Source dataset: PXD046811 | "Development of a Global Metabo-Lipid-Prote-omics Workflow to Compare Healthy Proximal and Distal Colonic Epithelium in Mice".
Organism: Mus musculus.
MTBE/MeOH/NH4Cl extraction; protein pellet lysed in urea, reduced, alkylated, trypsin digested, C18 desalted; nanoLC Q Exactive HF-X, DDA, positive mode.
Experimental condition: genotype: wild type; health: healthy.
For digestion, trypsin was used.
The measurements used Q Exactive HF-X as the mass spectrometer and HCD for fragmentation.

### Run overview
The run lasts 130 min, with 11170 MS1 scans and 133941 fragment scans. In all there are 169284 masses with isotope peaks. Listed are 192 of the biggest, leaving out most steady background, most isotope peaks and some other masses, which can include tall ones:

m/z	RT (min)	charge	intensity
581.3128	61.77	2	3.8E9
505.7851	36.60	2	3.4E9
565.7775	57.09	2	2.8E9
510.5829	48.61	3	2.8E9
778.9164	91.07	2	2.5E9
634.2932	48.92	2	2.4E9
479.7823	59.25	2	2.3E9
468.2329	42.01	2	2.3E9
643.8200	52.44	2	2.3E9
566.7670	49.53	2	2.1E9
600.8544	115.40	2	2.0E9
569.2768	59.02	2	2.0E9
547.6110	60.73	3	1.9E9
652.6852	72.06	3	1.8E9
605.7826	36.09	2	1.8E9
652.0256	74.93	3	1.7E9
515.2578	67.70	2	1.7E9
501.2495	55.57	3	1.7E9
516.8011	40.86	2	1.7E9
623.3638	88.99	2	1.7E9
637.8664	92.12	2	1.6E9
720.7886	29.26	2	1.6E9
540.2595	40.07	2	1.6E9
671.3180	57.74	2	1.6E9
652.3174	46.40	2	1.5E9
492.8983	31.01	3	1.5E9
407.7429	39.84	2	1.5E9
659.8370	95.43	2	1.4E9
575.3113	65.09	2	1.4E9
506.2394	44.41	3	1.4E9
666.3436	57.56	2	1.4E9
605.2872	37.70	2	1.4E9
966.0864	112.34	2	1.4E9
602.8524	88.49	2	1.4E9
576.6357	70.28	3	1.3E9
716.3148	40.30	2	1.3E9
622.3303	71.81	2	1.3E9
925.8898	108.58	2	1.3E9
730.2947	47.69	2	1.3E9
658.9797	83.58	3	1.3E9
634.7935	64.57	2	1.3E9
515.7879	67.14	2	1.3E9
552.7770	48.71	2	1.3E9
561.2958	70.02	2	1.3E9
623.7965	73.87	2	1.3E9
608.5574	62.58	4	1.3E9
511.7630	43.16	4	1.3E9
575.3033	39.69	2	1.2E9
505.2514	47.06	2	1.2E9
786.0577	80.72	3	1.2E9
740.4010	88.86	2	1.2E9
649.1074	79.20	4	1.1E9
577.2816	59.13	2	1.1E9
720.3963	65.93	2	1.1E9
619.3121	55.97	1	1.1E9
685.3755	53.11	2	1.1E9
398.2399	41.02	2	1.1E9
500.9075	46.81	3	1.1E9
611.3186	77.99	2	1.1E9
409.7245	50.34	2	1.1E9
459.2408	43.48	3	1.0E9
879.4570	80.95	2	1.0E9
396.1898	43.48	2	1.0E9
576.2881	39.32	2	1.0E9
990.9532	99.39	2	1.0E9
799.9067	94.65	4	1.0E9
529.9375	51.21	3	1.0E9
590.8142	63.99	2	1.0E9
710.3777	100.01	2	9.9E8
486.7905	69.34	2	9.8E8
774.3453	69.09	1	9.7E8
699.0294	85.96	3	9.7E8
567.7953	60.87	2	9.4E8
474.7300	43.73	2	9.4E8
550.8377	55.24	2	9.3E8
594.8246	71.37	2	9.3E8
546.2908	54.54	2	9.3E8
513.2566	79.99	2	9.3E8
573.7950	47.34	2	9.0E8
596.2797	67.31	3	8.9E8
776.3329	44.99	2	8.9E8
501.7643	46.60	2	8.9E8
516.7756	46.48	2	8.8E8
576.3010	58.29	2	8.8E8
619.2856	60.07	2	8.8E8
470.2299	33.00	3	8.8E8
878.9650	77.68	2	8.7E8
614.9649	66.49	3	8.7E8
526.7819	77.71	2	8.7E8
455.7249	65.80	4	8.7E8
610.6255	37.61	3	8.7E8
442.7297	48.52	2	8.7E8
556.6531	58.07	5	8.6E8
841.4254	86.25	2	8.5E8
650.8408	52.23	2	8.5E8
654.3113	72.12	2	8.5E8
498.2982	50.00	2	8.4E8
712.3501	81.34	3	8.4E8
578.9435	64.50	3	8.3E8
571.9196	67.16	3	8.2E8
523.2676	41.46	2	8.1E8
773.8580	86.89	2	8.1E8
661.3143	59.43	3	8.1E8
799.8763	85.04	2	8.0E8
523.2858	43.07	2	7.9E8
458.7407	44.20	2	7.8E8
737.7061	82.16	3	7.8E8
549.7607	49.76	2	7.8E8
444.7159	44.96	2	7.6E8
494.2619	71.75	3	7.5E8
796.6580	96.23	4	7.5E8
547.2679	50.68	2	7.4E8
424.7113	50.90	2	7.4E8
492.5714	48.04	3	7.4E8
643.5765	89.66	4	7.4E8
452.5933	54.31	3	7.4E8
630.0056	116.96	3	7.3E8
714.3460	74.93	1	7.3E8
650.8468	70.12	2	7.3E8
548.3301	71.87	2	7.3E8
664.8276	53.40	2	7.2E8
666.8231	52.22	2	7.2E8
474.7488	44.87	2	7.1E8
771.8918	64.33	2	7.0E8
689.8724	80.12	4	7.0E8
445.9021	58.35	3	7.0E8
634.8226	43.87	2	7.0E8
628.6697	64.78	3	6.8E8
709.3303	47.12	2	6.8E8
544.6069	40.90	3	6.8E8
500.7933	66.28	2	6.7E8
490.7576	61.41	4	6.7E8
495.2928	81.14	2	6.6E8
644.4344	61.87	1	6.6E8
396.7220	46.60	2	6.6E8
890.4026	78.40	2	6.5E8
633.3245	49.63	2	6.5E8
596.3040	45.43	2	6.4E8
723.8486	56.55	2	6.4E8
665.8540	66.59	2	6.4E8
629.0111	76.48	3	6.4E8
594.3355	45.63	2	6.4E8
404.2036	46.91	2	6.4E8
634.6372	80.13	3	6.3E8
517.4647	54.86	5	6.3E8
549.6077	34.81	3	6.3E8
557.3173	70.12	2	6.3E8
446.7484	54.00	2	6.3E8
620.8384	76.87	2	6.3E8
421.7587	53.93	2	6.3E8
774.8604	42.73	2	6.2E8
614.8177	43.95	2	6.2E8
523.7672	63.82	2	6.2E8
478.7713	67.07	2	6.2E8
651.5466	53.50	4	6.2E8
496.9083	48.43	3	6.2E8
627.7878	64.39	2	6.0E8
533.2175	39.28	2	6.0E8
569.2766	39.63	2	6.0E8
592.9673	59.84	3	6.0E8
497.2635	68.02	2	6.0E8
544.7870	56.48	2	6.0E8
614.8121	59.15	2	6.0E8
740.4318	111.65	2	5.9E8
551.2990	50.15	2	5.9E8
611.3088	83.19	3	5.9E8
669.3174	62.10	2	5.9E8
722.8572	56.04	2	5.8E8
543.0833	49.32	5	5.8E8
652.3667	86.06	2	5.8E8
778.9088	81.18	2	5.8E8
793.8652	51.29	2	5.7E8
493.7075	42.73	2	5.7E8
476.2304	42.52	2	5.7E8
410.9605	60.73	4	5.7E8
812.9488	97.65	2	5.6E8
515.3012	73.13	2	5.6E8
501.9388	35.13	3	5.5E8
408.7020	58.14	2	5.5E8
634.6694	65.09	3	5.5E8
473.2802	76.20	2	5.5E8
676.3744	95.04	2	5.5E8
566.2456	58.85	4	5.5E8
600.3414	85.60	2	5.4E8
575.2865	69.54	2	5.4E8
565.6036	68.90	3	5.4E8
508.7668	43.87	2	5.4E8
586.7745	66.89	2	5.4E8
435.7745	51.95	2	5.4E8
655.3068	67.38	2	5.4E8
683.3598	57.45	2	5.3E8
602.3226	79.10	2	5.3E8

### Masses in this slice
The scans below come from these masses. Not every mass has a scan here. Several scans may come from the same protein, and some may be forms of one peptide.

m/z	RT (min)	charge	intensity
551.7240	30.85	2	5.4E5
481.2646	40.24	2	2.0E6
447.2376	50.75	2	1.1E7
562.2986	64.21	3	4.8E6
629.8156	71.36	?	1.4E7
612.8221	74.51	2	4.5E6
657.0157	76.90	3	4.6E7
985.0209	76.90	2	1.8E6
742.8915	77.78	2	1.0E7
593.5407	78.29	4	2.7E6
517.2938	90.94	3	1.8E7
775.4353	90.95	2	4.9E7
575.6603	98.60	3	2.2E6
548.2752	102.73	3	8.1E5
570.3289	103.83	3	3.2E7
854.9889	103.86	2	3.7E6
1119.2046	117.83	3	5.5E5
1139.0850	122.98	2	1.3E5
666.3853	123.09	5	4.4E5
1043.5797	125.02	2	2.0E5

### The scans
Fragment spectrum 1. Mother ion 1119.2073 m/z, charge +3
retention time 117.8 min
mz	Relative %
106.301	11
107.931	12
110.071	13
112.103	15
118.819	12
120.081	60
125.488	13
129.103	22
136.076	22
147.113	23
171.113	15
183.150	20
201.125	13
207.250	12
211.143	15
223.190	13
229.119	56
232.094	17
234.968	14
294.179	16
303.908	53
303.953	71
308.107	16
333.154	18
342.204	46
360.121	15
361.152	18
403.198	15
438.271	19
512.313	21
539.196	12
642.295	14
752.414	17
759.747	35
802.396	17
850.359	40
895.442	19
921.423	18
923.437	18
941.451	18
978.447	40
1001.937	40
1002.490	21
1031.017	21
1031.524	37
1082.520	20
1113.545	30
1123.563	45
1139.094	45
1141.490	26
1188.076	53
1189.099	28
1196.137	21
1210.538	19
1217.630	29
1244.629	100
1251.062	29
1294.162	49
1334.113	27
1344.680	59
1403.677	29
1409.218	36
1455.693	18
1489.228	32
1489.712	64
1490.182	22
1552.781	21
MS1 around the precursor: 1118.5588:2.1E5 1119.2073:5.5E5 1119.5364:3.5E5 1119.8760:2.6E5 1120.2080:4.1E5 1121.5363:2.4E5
Matched peaks:
147.113 y_1 +K
752.414 y_6
1217.630 y_10
1403.677 y_12 +AD
1031.017 y_18 2+
1123.563 y_20 2+ +NA
1188.076 y_21 2+ +E
1244.629 y_22 2+ +L
1294.162 y_23 2+ +V
1344.680 y_24 2+ +T
1409.218 y_25 2+ +E
1489.228 y_26 2+ +C(cam)
232.094 b_3 +SGS
539.196 b_5 +FC(cam)
129.103 y_1-H2O
361.152 b_4-H2O
1113.545 parent-NH3 3+
342.204 internal VLE
120.081 immonium F
136.076 immonium Y
1031.524 y_18 2+ iso1
Putative IDs:
1. SGSFC(cam)ETVLENAGSRPFLADFNGFSYLELK | highly likely, 90%
From: Agrin (Agrn, A2ASQ1)

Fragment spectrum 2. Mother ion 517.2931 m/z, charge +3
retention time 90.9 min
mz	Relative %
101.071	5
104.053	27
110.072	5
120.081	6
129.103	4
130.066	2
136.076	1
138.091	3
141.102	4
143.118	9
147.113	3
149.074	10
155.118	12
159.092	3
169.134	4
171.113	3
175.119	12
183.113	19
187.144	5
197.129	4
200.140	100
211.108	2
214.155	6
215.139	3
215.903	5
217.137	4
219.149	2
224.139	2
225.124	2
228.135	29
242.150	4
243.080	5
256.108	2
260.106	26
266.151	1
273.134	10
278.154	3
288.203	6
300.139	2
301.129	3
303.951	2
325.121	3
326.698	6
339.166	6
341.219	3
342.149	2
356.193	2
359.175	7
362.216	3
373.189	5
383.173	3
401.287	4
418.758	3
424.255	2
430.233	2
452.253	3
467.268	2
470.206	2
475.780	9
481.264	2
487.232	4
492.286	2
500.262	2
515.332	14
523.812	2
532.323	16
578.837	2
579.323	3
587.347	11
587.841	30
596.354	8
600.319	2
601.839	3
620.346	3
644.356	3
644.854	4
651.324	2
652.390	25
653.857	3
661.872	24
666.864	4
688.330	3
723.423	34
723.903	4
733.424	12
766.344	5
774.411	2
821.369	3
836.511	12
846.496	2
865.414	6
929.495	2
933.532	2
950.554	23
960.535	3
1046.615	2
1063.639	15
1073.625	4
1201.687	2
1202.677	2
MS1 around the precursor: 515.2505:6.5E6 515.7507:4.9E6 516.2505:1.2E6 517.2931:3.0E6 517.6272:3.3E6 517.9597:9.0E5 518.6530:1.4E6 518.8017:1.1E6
Matched peaks:
175.119 y_1 +R
288.203 y_2 +L
401.287 y_3 +I
515.332 y_4 +N
652.390 y_5 +H
326.698 y_5 2+
723.423 y_6 +A
362.216 y_6 2+
836.511 y_7 +L
418.758 y_7 2+
950.554 y_8 +N
475.780 y_8 2+
1063.639 y_9 +L
532.323 y_9 2+
596.354 y_10 2+ +Q
661.872 y_11 2+ +M
228.135 b_2 +NL
359.175 b_3 +M
487.232 b_4 +Q
600.319 b_5 +L
933.532 y_8-NH3
467.268 y_8-NH3 2+
1046.615 y_9-NH3
523.812 y_9-NH3 2+
587.841 y_10-NH3 2+
211.108 b_2-NH3
342.149 b_3-NH3
470.206 b_4-NH3
200.140 a_2
214.155 internal QL-CO
242.150 internal QL
260.106 internal MQ
341.219 internal LNL
356.193 internal QLN
373.189 internal LMQ
101.071 immonium Q
104.053 immonium M
110.072 immonium H
Putative IDs:
1. NLMQLNLAHNILR | almost certain, 99%
From: Prolargin (Prelp, Q9JK53)

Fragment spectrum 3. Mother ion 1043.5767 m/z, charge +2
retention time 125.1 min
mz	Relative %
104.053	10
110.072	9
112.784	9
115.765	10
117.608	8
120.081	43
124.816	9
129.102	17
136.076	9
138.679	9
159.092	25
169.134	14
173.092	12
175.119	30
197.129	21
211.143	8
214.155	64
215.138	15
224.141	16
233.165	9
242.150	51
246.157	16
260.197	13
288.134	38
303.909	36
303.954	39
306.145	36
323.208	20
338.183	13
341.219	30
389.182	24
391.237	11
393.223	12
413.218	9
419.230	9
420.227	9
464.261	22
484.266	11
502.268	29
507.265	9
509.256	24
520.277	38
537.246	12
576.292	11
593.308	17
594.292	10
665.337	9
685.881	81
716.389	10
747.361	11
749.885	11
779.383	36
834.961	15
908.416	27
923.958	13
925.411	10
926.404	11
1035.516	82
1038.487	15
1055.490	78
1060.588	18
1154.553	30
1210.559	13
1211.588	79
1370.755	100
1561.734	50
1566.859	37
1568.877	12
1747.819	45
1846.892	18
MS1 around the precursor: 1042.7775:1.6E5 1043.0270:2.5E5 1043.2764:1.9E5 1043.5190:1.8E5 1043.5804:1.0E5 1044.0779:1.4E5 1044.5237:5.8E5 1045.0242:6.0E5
Matched peaks:
260.197 y_2 +LK
1060.588 y_10
1370.755 y_14
685.881 y_14 2+
306.145 b_3 +ASF
419.230 b_4 +I
520.277 b_5 +T
129.102 y_1-H2O
288.134 b_3-H2O
502.268 b_5-H2O
391.237 a_4
104.053 immonium M
120.081 immonium F
Putative IDs:
1. ASFITPVPGGVGPMTVAMLLK | highly likely, 90%
From: Bifunctional methylenetetrahydrofolate dehydrogenase/cyclohydrolase 2, mitochondrial (Mthfd2l, D3YZG8)

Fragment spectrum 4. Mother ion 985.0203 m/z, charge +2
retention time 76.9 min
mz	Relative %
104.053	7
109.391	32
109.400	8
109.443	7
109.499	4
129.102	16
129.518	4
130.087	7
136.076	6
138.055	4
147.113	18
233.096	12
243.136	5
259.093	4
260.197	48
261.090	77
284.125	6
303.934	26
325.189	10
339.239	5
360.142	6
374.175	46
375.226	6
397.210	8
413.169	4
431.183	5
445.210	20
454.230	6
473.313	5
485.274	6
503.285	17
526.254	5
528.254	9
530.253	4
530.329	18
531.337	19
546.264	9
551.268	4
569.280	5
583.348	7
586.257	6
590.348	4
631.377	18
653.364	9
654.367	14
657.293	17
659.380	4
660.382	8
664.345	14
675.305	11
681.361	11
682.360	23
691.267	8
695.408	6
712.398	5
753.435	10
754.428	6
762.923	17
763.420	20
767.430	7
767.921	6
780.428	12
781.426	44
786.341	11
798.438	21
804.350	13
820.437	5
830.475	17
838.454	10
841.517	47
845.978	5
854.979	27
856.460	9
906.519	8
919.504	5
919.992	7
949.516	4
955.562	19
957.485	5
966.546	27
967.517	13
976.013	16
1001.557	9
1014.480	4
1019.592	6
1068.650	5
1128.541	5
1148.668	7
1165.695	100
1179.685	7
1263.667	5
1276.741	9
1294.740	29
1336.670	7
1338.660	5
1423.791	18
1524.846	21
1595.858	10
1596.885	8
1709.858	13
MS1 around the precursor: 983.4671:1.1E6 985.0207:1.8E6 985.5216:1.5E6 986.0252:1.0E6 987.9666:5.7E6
Matched peaks:
147.113 y_1 +K
260.197 y_2 +I
375.226 y_3 +D
503.285 y_4 +Q
631.377 y_5 +K
841.517 y_7 +PI
955.562 y_8 +N
1068.650 y_9 +L
1165.695 y_10 +P
583.348 y_10 2+
1294.740 y_11 +E
1423.791 y_12 +E
712.398 y_12 2+
1524.846 y_13 +T
762.923 y_13 2+
1595.858 y_14 +A
798.438 y_14 2+
854.979 y_15 2+ +I
919.504 y_16 2+ +E
261.090 b_2 +ME
374.175 b_3 +I
445.210 b_4 +A
546.264 b_5 +T
675.305 b_6 +E
804.350 b_7 +E
1014.480 b_9 +PL
1128.541 b_10 +N
1338.660 b_12 +PI
1709.858 b_15 +KQD
129.102 y_1-H2O
130.087 y_1-NH3
485.274 y_4-H2O
1148.668 y_10-NH3
1276.741 y_11-H2O
845.978 y_15-H2O 2+
528.254 b_5-H2O
657.293 b_6-H2O
786.341 b_7-H2O
233.096 a_2
976.013 parent-H2O 2+
243.136 internal EI
259.093 internal EE
325.189 internal PLN
339.239 internal PIK
360.142 internal TEE
454.230 internal EPLN
695.408 internal PIKQDI
104.053 immonium M
763.420 y_13 2+ iso1
Putative IDs:
1. MEIATEEPLNPIKQDIK | almost certain, 99%
From: Inorganic pyrophosphatase 2, mitochondrial (Ppa2, Q91VM9)

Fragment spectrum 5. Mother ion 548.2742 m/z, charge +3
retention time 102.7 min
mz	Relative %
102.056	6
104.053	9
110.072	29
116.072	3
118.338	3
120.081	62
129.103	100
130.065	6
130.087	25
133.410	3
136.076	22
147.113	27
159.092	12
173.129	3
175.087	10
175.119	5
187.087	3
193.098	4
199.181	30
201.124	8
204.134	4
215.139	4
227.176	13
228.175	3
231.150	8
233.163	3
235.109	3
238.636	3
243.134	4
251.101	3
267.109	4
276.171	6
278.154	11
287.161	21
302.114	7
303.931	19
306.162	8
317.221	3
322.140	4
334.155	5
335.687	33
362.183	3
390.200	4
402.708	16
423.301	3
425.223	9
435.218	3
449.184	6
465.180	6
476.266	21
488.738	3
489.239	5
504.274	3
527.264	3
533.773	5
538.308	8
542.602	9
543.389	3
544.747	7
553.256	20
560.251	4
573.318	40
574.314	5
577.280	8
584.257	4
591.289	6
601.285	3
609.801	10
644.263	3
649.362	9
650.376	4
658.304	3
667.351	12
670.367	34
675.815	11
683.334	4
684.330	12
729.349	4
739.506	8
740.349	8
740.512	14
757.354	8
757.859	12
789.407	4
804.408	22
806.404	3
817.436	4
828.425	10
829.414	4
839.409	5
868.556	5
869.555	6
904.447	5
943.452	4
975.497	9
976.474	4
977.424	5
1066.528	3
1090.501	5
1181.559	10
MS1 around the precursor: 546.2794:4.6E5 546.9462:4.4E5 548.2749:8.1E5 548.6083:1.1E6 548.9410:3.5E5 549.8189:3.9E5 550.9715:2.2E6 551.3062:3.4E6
Matched peaks:
147.113 y_1 +K
278.154 y_2 +M
425.223 y_3 +F
538.308 y_4 +I
667.351 y_5 +E
804.408 y_6 +H
402.708 y_6 2+
533.773 y_8 2+ +YV
1181.559 y_9 +D
591.289 y_9 2+
684.330 y_10 2+ +W
757.859 y_11 2+ +F
276.171 b_2 +KF
577.280 b_4 +WD
740.349 b_5 +Y
839.409 b_6 +V
976.474 b_7 +H
488.738 b_7 2+
553.256 b_8 2+ +E
609.801 b_9 2+ +I
683.334 b_10 2+ +F
129.103 y_1-H2O
130.087 y_1-NH3
675.815 y_10-NH3 2+
560.251 b_4-NH3
544.747 b_8-NH3 2+
601.285 b_9-NH3 2+
542.602 parent-NH3 3+
215.139 internal EI-CO
243.134 internal EI
267.109 internal HE
302.114 internal WD
306.162 internal FW-CO
334.155 internal FW
390.200 internal EIF
449.184 internal FWD
465.180 internal WDY
527.264 internal HEIF
102.056 immonium E
104.053 immonium M
110.072 immonium H
120.081 immonium F
136.076 immonium Y
159.092 immonium W
Putative IDs:
1. KFWDYVHEIFMK | almost certain, 99%
From: GDP-fucose protein O-fucosyltransferase 4 (Fut11, Q8BHC9)
Further peaks fit a co-eluting peptide: LLEPVLLLGK (2+, m/z 547.86): y_2 204.134, b_2 227.176, y_3 317.221, y_5 543.389, y_7 739.506, y_8 868.556

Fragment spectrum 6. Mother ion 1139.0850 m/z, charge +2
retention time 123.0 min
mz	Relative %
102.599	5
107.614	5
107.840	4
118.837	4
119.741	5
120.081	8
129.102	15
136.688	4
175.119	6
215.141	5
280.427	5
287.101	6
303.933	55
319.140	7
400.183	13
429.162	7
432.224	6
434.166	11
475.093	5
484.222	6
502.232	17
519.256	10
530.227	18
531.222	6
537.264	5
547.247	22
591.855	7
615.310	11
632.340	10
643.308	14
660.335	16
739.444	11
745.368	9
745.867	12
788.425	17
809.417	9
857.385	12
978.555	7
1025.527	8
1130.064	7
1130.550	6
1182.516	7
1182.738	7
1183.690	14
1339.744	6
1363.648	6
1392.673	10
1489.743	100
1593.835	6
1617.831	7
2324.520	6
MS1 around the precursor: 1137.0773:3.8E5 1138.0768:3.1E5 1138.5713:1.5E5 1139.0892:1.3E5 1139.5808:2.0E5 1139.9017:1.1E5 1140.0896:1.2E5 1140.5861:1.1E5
Matched peaks:
175.119 y_1 +R
857.385 y_6
1392.673 y_11
1489.743 y_12 +P
745.368 y_12 2+
1617.831 y_13 +K
809.417 y_13 2+
400.183 b_4
547.247 b_5 +F
660.335 b_6 +L
788.425 b_7 +K
530.227 b_5-NH3
643.308 b_6-NH3
519.256 a_5
632.340 a_6
1130.064 parent-H2O 2+
1130.550 parent-NH3 2+
319.140 internal GNF
432.224 internal GNFL
434.166 internal DGNF
120.081 immonium F
745.867 y_12 2+ iso1
Putative IDs:
1. LDGNFLKPPIPLDLMMC(cam)FR | highly likely, 90%
From: Prolargin (Prelp, Q9JK53)

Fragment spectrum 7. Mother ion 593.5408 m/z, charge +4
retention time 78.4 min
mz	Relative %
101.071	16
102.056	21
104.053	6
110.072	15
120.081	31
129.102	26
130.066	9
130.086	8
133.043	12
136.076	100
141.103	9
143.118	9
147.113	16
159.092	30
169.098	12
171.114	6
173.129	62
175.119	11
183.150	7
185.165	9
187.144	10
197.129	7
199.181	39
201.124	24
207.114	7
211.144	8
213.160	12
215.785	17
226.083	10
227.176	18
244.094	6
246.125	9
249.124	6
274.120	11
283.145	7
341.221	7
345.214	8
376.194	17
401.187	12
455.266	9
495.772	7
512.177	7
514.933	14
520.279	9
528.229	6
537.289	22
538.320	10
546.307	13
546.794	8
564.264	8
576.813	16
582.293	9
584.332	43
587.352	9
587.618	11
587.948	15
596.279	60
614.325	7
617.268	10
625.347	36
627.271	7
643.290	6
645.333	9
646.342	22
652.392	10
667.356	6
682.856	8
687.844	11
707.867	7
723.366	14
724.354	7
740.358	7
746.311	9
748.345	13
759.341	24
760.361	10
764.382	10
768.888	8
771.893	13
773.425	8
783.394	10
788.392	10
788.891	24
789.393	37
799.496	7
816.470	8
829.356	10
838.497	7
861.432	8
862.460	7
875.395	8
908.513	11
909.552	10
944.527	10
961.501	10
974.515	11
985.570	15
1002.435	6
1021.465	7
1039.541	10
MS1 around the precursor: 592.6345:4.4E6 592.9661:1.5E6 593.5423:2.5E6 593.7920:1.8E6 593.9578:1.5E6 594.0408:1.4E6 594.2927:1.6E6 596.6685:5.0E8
Matched peaks:
147.113 y_1 +K
646.342 y_6
783.394 y_7 +H
376.194 y_10 3+ +ETI
614.325 y_11 2+ +T
687.844 y_12 2+ +F
723.366 y_13 2+ +A
771.893 y_14 2+ +P
514.933 y_14 3+
643.290 b_6
829.356 b_7 +W
129.102 y_1-H2O
130.086 y_1-NH3
528.229 b_5-H2O
207.114 a_2
102.056 immonium E
110.072 immonium H
120.081 immonium F
136.076 immonium Y
159.092 immonium W
Putative IDs:
1. YAHSSPWPAFTETIHPDSVTK | highly likely, 90%
From: Methionine-R-sulfoxide reductase B1 (Msrb1, Q9JLC3)

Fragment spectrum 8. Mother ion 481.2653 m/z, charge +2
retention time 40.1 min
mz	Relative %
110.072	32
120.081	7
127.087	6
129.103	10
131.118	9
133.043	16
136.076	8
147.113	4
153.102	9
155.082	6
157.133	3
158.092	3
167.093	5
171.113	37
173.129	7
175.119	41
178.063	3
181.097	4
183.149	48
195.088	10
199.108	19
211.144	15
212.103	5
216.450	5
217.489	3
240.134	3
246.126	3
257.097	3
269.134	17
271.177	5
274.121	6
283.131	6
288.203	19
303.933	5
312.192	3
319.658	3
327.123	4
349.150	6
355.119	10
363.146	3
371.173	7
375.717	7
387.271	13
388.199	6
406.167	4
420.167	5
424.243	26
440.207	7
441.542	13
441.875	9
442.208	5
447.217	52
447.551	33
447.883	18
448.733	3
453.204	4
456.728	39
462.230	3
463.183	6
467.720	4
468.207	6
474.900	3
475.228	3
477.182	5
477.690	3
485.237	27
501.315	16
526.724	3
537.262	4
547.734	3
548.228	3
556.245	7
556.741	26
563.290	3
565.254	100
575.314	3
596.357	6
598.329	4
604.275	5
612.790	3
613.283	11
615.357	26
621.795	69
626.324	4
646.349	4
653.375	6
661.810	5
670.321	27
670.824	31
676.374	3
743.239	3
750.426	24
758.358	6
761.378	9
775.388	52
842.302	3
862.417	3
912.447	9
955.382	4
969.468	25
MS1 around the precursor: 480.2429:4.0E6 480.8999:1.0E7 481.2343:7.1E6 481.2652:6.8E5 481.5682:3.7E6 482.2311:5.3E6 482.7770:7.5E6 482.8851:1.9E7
Matched peaks:
175.119 y_1 +R
596.357 y_5
653.375 y_6 +G
750.426 y_7 +P
375.717 y_7 2+
424.243 y_8 2+ +P
212.103 b_3 +GGP
158.092 y_1-NH3
Putative IDs:
1. GGPPGPPINR | more likely than not, 75%
From: Eukaryotic translation initiation factor 4 gamma 1 (Eif4g1, Q6NZJ6), if the peptide is right
Further peaks fit a co-eluting peptide: TPLC(cam)GHC(cam)NNVIR (3+, m/z 480.90): b_2 199.108, y_2 288.203, b_3 312.192, y_3 387.271, y_4 501.315, y_5 615.357, y_6 775.388, y_7 912.447, y_8 969.468

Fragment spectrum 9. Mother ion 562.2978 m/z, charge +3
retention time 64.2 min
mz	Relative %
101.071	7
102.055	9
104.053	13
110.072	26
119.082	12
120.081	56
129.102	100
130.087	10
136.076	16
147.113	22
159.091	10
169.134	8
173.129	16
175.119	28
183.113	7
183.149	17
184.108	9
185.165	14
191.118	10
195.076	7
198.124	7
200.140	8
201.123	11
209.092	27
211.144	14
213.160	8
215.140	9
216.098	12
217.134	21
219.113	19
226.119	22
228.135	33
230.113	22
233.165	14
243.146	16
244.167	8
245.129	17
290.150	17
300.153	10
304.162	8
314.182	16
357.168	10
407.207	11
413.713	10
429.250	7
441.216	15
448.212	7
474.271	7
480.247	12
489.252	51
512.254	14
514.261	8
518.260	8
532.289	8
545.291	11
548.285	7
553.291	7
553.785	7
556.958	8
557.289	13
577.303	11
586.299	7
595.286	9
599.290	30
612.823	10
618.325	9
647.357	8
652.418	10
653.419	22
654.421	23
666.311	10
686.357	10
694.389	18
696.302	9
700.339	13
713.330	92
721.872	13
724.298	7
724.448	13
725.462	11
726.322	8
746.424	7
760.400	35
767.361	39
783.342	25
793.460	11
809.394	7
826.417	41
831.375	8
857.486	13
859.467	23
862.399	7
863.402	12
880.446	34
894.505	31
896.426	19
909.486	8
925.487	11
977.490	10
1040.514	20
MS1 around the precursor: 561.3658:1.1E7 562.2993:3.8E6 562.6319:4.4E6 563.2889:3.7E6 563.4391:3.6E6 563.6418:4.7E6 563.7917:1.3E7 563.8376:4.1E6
Matched peaks:
175.119 y_1 +R
304.162 y_2 +E
441.216 y_3 +H
512.254 y_4 +A
599.290 y_5 +S
713.330 y_6 +N
357.168 y_6 2+
826.417 y_7 +I
413.713 y_7 2+
925.487 y_8 +V
1040.514 y_9 +D
577.303 y_10 2+ +L
612.823 y_11 2+ +A
686.357 y_12 2+ +F
721.872 y_13 2+ +A
243.146 b_2 +NK
314.182 b_3 +A
532.289 b_5 +FA
760.400 b_7 +LD
859.467 b_8 +V
696.302 y_6-NH3
809.394 y_7-NH3
226.119 b_2-NH3
290.150 internal AFA
300.153 internal ALD
102.055 immonium E
110.072 immonium H
120.081 immonium F
Putative IDs:
1. NKAFALDVINSAHER | almost certain, 99%
From: Inorganic pyrophosphatase 2, mitochondrial (Ppa2, Q91VM9)

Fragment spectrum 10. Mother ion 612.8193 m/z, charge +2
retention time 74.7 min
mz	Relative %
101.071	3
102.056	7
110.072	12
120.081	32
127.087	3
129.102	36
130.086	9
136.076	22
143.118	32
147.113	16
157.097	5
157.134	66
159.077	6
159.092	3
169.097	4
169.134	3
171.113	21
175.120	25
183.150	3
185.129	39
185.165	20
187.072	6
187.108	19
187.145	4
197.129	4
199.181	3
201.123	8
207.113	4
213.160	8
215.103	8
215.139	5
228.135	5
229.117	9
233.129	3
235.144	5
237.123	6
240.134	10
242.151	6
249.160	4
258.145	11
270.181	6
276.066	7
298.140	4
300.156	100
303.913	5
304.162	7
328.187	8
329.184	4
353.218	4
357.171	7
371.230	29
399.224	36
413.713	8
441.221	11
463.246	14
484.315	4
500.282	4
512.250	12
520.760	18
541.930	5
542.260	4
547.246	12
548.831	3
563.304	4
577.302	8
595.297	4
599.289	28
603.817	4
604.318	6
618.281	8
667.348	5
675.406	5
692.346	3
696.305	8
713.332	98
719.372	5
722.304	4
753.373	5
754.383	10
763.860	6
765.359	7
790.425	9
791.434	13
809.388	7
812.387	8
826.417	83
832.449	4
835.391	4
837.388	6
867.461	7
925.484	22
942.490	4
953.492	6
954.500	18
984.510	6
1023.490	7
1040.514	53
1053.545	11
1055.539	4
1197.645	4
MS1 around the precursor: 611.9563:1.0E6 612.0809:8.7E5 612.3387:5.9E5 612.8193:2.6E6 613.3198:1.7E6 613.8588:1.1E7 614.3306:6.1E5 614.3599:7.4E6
Against scan 9, the neutral mass is about 460.25 Da lighter. Shared peaks include scan 9's y_5, y_6, y_6 2+, y_7, y_7 2+, y_8, y_9 and y_10 2+. Shifted by that mass: that scan's b_7 to 300.156 (b_3 here), b_8 to 399.224 (b_4 here).
Matched peaks:
175.120 y_1 +R
304.162 y_2 +E
441.221 y_3 +H
599.289 y_5 +SA
713.332 y_6 +N
357.171 y_6 2+
826.417 y_7 +I
413.713 y_7 2+
925.484 y_8 +V
463.246 y_8 2+
1040.514 y_9 +D
520.760 y_9 2+
577.302 y_10 2+ +L
185.129 b_2 +AL
300.156 b_3 +D
399.224 b_4 +V
696.305 y_6-NH3
809.388 y_7-NH3
1023.490 y_9-NH3
157.134 a_2
371.230 a_4
603.817 parent-H2O 2+
159.077 internal SA
185.165 internal VI-CO
187.108 internal DV-CO
201.123 internal LD-CO
213.160 internal VI
215.103 internal DV
228.135 internal IN
229.117 internal LD
328.187 internal LDV
102.056 immonium E
110.072 immonium H
Putative IDs:
1. ALDVINSAHER | almost certain, 99%
From: Inorganic pyrophosphatase 2, mitochondrial (Ppa2, Q91VM9)

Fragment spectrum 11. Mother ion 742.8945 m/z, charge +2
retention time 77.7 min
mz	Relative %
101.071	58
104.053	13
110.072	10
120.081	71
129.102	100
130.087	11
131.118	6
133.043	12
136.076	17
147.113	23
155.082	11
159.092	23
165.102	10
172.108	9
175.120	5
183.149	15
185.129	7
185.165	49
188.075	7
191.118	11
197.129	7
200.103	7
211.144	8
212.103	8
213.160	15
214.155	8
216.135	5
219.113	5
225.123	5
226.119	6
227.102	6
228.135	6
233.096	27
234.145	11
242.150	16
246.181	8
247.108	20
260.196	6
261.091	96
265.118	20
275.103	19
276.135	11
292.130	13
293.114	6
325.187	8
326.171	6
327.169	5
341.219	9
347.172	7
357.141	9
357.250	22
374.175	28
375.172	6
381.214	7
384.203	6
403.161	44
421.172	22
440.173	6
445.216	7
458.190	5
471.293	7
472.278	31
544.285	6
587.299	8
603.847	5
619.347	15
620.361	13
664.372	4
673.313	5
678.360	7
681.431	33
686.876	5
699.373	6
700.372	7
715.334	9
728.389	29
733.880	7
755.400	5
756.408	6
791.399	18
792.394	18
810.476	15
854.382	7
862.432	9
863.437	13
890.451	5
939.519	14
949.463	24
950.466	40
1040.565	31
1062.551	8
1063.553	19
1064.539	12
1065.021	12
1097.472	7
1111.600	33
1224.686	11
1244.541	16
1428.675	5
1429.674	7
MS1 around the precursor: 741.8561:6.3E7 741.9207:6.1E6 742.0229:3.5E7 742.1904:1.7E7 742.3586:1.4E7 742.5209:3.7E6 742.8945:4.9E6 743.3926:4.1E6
Against scan 4, the neutral mass is about 484.25 Da lighter. Shared peaks include that scan's b_2, b_3, b_4, y_1 and y_2. Moved by the same mass, divided by the ion's charge: that scan's y_10 to 681.431 (y_6 here), y_10 2+ to 341.219 (y_6 2+ here), y_11 to 810.476 (y_7 here), y_12 to 939.519 (y_8 here), y_14 to 1111.600 (y_10 here).
Matched peaks:
147.113 y_1 +K
260.196 y_2 +I
357.250 y_3 +P
471.293 y_4 +N
681.431 y_6 +PL
341.219 y_6 2+
810.476 y_7 +E
939.519 y_8 +E
1040.565 y_9 +T
1111.600 y_10 +A
1224.686 y_11 +I
261.091 b_2 +ME
374.175 b_3 +I
445.216 b_4 +A
129.102 y_1-H2O
130.087 y_1-NH3
603.847 y_11-H2O 2+
233.096 a_2
733.880 parent-H2O 2+
325.187 internal PLN
104.053 immonium M
Putative IDs:
1. MEIATEEPLNPIK | highly likely, 90%
From: Inorganic pyrophosphatase 2, mitochondrial (Ppa2, Q91VM9)

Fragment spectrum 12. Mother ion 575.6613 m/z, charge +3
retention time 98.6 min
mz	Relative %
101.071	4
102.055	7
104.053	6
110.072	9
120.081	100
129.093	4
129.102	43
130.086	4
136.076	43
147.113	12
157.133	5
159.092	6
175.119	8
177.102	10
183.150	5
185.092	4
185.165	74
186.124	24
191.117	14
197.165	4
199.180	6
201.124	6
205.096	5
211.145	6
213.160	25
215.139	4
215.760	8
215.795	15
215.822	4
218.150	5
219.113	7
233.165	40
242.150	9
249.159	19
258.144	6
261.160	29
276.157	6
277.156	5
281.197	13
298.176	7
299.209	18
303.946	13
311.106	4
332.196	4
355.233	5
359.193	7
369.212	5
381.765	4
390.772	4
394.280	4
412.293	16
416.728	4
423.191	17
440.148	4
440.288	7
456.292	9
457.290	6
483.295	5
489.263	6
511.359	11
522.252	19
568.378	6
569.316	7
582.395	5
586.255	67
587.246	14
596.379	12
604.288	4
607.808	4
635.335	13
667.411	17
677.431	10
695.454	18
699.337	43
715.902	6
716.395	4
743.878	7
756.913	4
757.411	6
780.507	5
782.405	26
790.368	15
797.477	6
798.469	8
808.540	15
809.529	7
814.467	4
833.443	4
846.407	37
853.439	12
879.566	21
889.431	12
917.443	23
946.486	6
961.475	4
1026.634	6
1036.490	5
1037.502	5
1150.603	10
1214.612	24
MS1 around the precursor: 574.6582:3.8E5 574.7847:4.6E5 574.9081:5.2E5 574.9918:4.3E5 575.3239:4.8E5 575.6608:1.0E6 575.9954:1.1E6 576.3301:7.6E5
Matched peaks:
147.113 y_1 +K
276.157 y_2 +E
423.191 y_3 +M(ox)
586.255 y_4 +Y
699.337 y_5 +L
846.407 y_6 +F
917.443 y_7 +A
1214.612 y_10 +PSL
607.808 y_10 2+
756.913 y_13 2+ +GKL
213.160 b_2 +VL
511.359 b_5 +GKL
695.454 b_7 +PS
808.540 b_8 +L
879.566 b_9 +A
440.288 b_9 2+
1026.634 b_10 +F
129.102 y_1-H2O
130.086 y_1-NH3
258.144 y_2-H2O
359.193 y_3-CH4SO
522.252 y_4-CH4SO
782.405 y_6-CH4SO
677.431 b_7-H2O
185.165 a_2
183.150 internal LP-CO
185.092 internal PS
186.124 internal GK
191.117 internal AF-CO
201.124 internal SL
211.145 internal LP
219.113 internal AF
233.165 internal FL-CO
249.159 internal LY-CO
261.160 internal FL
277.156 internal LY
298.176 internal LPS
299.209 internal LGK
311.106 internal YM(ox)
332.196 internal LAF
369.212 internal PSLA
412.293 internal LGKL
440.148 internal YM(ox)E
102.055 immonium E
104.053 immonium M
120.081 immonium F
136.076 immonium Y
757.411 y_13 2+ iso1
Putative IDs:
1. VLGKLPSLAFLYM(ox)EK | almost certain, 99%
From: Prolargin (Prelp, Q9JK53)

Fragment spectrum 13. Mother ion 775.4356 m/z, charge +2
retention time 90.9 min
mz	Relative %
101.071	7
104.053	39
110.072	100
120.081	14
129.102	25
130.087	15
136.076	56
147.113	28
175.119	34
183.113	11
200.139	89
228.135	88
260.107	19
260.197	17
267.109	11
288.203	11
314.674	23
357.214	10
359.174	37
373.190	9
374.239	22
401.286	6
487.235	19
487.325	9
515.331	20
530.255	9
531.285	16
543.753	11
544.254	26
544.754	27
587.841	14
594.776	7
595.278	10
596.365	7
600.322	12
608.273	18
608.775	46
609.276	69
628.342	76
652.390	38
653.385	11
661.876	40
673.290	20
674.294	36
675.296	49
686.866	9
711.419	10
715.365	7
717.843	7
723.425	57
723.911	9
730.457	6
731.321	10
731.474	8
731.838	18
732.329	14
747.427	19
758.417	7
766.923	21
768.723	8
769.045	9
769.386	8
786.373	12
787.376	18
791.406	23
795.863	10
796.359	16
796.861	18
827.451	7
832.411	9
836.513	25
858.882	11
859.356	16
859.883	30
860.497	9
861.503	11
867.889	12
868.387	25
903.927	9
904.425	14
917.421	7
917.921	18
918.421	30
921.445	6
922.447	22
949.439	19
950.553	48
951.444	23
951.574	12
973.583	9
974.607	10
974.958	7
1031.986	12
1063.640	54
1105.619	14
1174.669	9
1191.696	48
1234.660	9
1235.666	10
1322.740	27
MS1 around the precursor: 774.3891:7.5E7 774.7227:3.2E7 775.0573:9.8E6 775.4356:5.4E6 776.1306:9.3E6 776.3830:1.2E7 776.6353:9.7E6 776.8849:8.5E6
The same neutral mass as scan 2, in a different charge state and at about the same time. The peaks in common include that scan's y_3, y_4, y_5, y_6, y_7, y_8, y_9 and y_11 2+.
Matched peaks:
175.119 y_1 +R
288.203 y_2 +L
401.286 y_3 +I
515.331 y_4 +N
652.390 y_5 +H
723.425 y_6 +A
836.513 y_7 +L
950.553 y_8 +N
1063.640 y_9 +L
1191.696 y_10 +Q
1322.740 y_11 +M
661.876 y_11 2+
228.135 b_2 +NL
359.174 b_3 +M
487.235 b_4 +Q
600.322 b_5 +L
827.451 b_7 +NL
1174.669 y_10-NH3
587.841 y_10-NH3 2+
200.139 a_2
766.923 parent-NH3 2+
373.190 internal LMQ
101.071 immonium Q
104.053 immonium M
110.072 immonium H
Putative IDs:
1. NLMQLNLAHNILR | almost certain, 99%
From: Prolargin (Prelp, Q9JK53)

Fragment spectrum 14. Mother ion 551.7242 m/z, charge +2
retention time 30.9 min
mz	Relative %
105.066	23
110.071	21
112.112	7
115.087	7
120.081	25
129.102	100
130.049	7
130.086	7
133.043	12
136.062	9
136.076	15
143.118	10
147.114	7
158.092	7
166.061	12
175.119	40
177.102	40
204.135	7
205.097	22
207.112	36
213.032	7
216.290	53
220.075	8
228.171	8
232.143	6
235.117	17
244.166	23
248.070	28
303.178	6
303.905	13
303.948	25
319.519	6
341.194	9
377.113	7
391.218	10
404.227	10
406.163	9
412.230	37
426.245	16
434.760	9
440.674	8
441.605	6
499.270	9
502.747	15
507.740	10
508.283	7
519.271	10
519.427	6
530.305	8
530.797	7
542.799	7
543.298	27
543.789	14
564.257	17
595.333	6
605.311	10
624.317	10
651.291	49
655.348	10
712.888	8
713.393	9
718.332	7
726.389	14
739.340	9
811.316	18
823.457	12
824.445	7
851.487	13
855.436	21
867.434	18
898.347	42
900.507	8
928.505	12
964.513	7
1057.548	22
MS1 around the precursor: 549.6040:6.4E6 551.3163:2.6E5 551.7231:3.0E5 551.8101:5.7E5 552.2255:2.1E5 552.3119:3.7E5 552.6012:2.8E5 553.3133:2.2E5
Matched peaks:
175.119 y_1 +R
232.143 y_2 +G
303.178 y_3 +A
404.227 y_4 +T
564.257 y_5 +C(cam)
651.291 y_6 +S
811.316 y_7 +C(cam)
406.163 y_7 2+
898.347 y_8 +S
205.097 b_2 +GF
158.092 y_1-NH3
440.674 y_8-H2O 2+
177.102 a_2
120.081 immonium F
133.043 immonium C(cam)
Putative IDs:
1. GFSC(cam)SC(cam)TAGR | almost certain, 99%
From: Agrin (Agrn, A2ASQ1)

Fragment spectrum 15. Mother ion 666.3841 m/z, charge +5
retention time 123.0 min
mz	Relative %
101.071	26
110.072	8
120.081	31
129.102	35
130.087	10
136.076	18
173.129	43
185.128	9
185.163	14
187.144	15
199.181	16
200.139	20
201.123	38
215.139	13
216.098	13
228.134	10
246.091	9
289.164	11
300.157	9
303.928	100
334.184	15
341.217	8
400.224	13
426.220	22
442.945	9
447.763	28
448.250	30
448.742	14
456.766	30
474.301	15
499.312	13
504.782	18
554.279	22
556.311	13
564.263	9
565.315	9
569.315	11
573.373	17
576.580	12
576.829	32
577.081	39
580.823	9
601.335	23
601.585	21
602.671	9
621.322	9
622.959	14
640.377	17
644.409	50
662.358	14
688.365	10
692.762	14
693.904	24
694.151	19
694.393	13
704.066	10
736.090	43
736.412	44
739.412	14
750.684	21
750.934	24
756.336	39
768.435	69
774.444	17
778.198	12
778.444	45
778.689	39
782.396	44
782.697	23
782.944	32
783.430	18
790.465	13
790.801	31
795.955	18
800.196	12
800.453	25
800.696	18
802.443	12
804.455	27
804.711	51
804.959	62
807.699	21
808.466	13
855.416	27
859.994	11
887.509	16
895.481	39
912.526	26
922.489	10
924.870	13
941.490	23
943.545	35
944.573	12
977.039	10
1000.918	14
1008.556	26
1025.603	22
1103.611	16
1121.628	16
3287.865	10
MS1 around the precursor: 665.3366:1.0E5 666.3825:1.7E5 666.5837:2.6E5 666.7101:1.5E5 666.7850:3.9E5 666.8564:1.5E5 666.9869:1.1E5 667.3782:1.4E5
Matched peaks:
289.164 y_2 +NR
426.220 y_3 +H
554.279 y_4 +Q
334.184 y_5 2+ +L
782.396 y_6 +D
895.481 y_7 +L
1008.556 y_8 +L
504.782 y_8 2+
1121.628 y_9 +L
739.412 y_12 2+ +ENL
795.955 y_13 2+ +L
859.994 y_14 2+ +K
602.671 y_15 3+ +S
977.039 y_16 2+ +F
1103.611 y_19 2+ +PGV
736.090 y_19 3+
768.435 y_20 3+ +P
924.870 y_24 3+
201.123 b_2 +LS
556.311 b_5 +QNL
912.526 b_8 +ISR
456.766 b_8 2+
1025.603 b_9 +I
736.412 b_20 3+
447.763 b_8-H2O 2+
448.250 b_8-NH3 2+
173.129 a_2
341.217 internal NLI
101.071 immonium Q
110.072 immonium H
120.081 immonium F
Putative IDs:
1. LSQNLISRIPPGVFSKLENLLLLDLQHNR | almost certain, 99%
From: Prolargin (Prelp, Q9JK53)

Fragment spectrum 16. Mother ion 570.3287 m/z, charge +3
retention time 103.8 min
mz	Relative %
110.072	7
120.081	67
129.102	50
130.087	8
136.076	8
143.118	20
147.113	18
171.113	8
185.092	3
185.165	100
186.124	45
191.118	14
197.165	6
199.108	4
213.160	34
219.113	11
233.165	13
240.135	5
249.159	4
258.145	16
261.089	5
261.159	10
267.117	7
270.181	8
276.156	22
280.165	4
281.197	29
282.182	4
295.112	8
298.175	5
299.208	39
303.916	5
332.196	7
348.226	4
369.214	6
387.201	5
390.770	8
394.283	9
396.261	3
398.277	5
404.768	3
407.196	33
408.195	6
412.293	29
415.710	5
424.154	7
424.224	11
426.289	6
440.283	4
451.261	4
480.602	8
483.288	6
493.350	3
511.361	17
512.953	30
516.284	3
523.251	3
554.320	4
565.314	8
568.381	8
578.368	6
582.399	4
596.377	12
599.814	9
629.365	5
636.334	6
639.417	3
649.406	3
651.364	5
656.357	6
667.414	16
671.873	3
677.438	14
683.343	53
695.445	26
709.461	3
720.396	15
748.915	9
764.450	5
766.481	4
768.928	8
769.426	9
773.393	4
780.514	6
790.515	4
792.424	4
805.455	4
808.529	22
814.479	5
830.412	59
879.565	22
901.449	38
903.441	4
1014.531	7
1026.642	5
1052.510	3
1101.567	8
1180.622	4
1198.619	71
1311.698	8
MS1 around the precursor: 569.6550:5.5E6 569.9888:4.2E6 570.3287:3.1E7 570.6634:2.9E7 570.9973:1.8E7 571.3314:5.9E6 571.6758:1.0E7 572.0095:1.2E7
Relative to scan 12, the neutral mass is about 16.00 Da lighter. The peaks in common include scan 12's b_5, b_7, b_8, b_9, b_9 2+, b_10, y_1 and y_2. Shifted by that mass: scan 12's y_3 to 407.196, y_5 to 683.343, y_6 to 830.412, y_7 to 901.449, y_10 to 1198.619.
Matched peaks:
147.113 y_1 +K
276.156 y_2 +E
407.196 y_3 +M
683.343 y_5 +LY
830.412 y_6 +F
415.710 y_6 2+
901.449 y_7 +A
1014.531 y_8 +L
1101.567 y_9 +S
1198.619 y_10 +P
599.814 y_10 2+
1311.698 y_11 +L
656.357 y_11 2+
720.396 y_12 2+ +K
480.602 y_12 3+
748.915 y_13 2+ +G
805.455 y_14 2+ +L
213.160 b_2 +VL
270.181 b_3 +G
398.277 b_4 +K
511.361 b_5 +L
695.445 b_7 +PS
348.226 b_7 2+
808.529 b_8 +L
404.768 b_8 2+
879.565 b_9 +A
440.283 b_9 2+
1026.642 b_10 +F
129.102 y_1-H2O
130.087 y_1-NH3
258.145 y_2-H2O
493.350 b_5-H2O
677.438 b_7-H2O
790.515 b_8-H2O
185.165 a_2
143.118 internal LG-CO
171.113 internal LG
185.092 internal PS
186.124 internal GK
191.118 internal AF-CO
219.113 internal AF
233.165 internal FL-CO
261.089 internal ME
261.159 internal FL
267.117 internal YM-CO
280.165 internal LPS-H2O
295.112 internal YM
298.175 internal LPS
299.208 internal LGK
332.196 internal LAF
369.214 internal PSLA
396.261 internal GKLP
408.195 internal LYM
412.293 internal LGKL
424.154 internal YME
424.224 internal FLY
516.284 internal PSLAF
629.365 internal PSLAFL
120.081 immonium F
136.076 immonium Y
Putative IDs:
1. VLGKLPSLAFLYMEK | almost certain, 99%
From: Prolargin (Prelp, Q9JK53)

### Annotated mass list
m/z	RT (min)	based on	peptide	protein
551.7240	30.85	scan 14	GFSC(cam)SC(cam)TAGR	Agrn
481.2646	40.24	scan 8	GGPPGPPINR (uncertain)	Eif4g1, if the peptide is right
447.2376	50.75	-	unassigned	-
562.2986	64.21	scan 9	NKAFALDVINSAHER	Ppa2
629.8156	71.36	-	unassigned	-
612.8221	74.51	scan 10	ALDVINSAHER	Ppa2
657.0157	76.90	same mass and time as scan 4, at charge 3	MEIATEEPLNPIKQDIK	Ppa2
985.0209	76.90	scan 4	MEIATEEPLNPIKQDIK	Ppa2
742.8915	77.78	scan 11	MEIATEEPLNPIK	Ppa2
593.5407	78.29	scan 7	YAHSSPWPAFTETIHPDSVTK	Msrb1
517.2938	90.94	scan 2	NLMQLNLAHNILR	Prelp
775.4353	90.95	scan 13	NLMQLNLAHNILR	Prelp
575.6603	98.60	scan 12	VLGKLPSLAFLYM(ox)EK	Prelp
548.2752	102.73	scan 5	KFWDYVHEIFMK	Fut11
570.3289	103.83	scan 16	VLGKLPSLAFLYMEK	Prelp
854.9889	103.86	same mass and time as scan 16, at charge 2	VLGKLPSLAFLYMEK	Prelp
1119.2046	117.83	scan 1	SGSFC(cam)ETVLENAGSRPFLADFNGFSYLELK	Agrn
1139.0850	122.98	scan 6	LDGNFLKPPIPLDLMMC(cam)FR	Prelp
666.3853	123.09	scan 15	LSQNLISRIPPGVFSKLENLLLLDLQHNR	Prelp
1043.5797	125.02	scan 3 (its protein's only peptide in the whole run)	ASFITPVPGGVGPMTVAMLLK	Mthfd2l (rests on one peptide)

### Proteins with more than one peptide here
- Scans 1 and 14: 2 peptides of Agrin (Agrn, A2ASQ1). These scans cover residues 1234-1243 and 1502-1531 of its 1950 residues.
- Scans 2, 6, 12, 13, 15 and 16: 4 peptides of Prolargin (Prelp, Q9JK53). These scans cover residues 141-155, 174-202, 218-230 and 353-371 of its 378 residues.
- Scans 4, 9, 10 and 11: 4 peptides of Inorganic pyrophosphatase 2, mitochondrial (Ppa2, Q91VM9). These scans cover residues 101-117 and 255-269 of its 330 residues.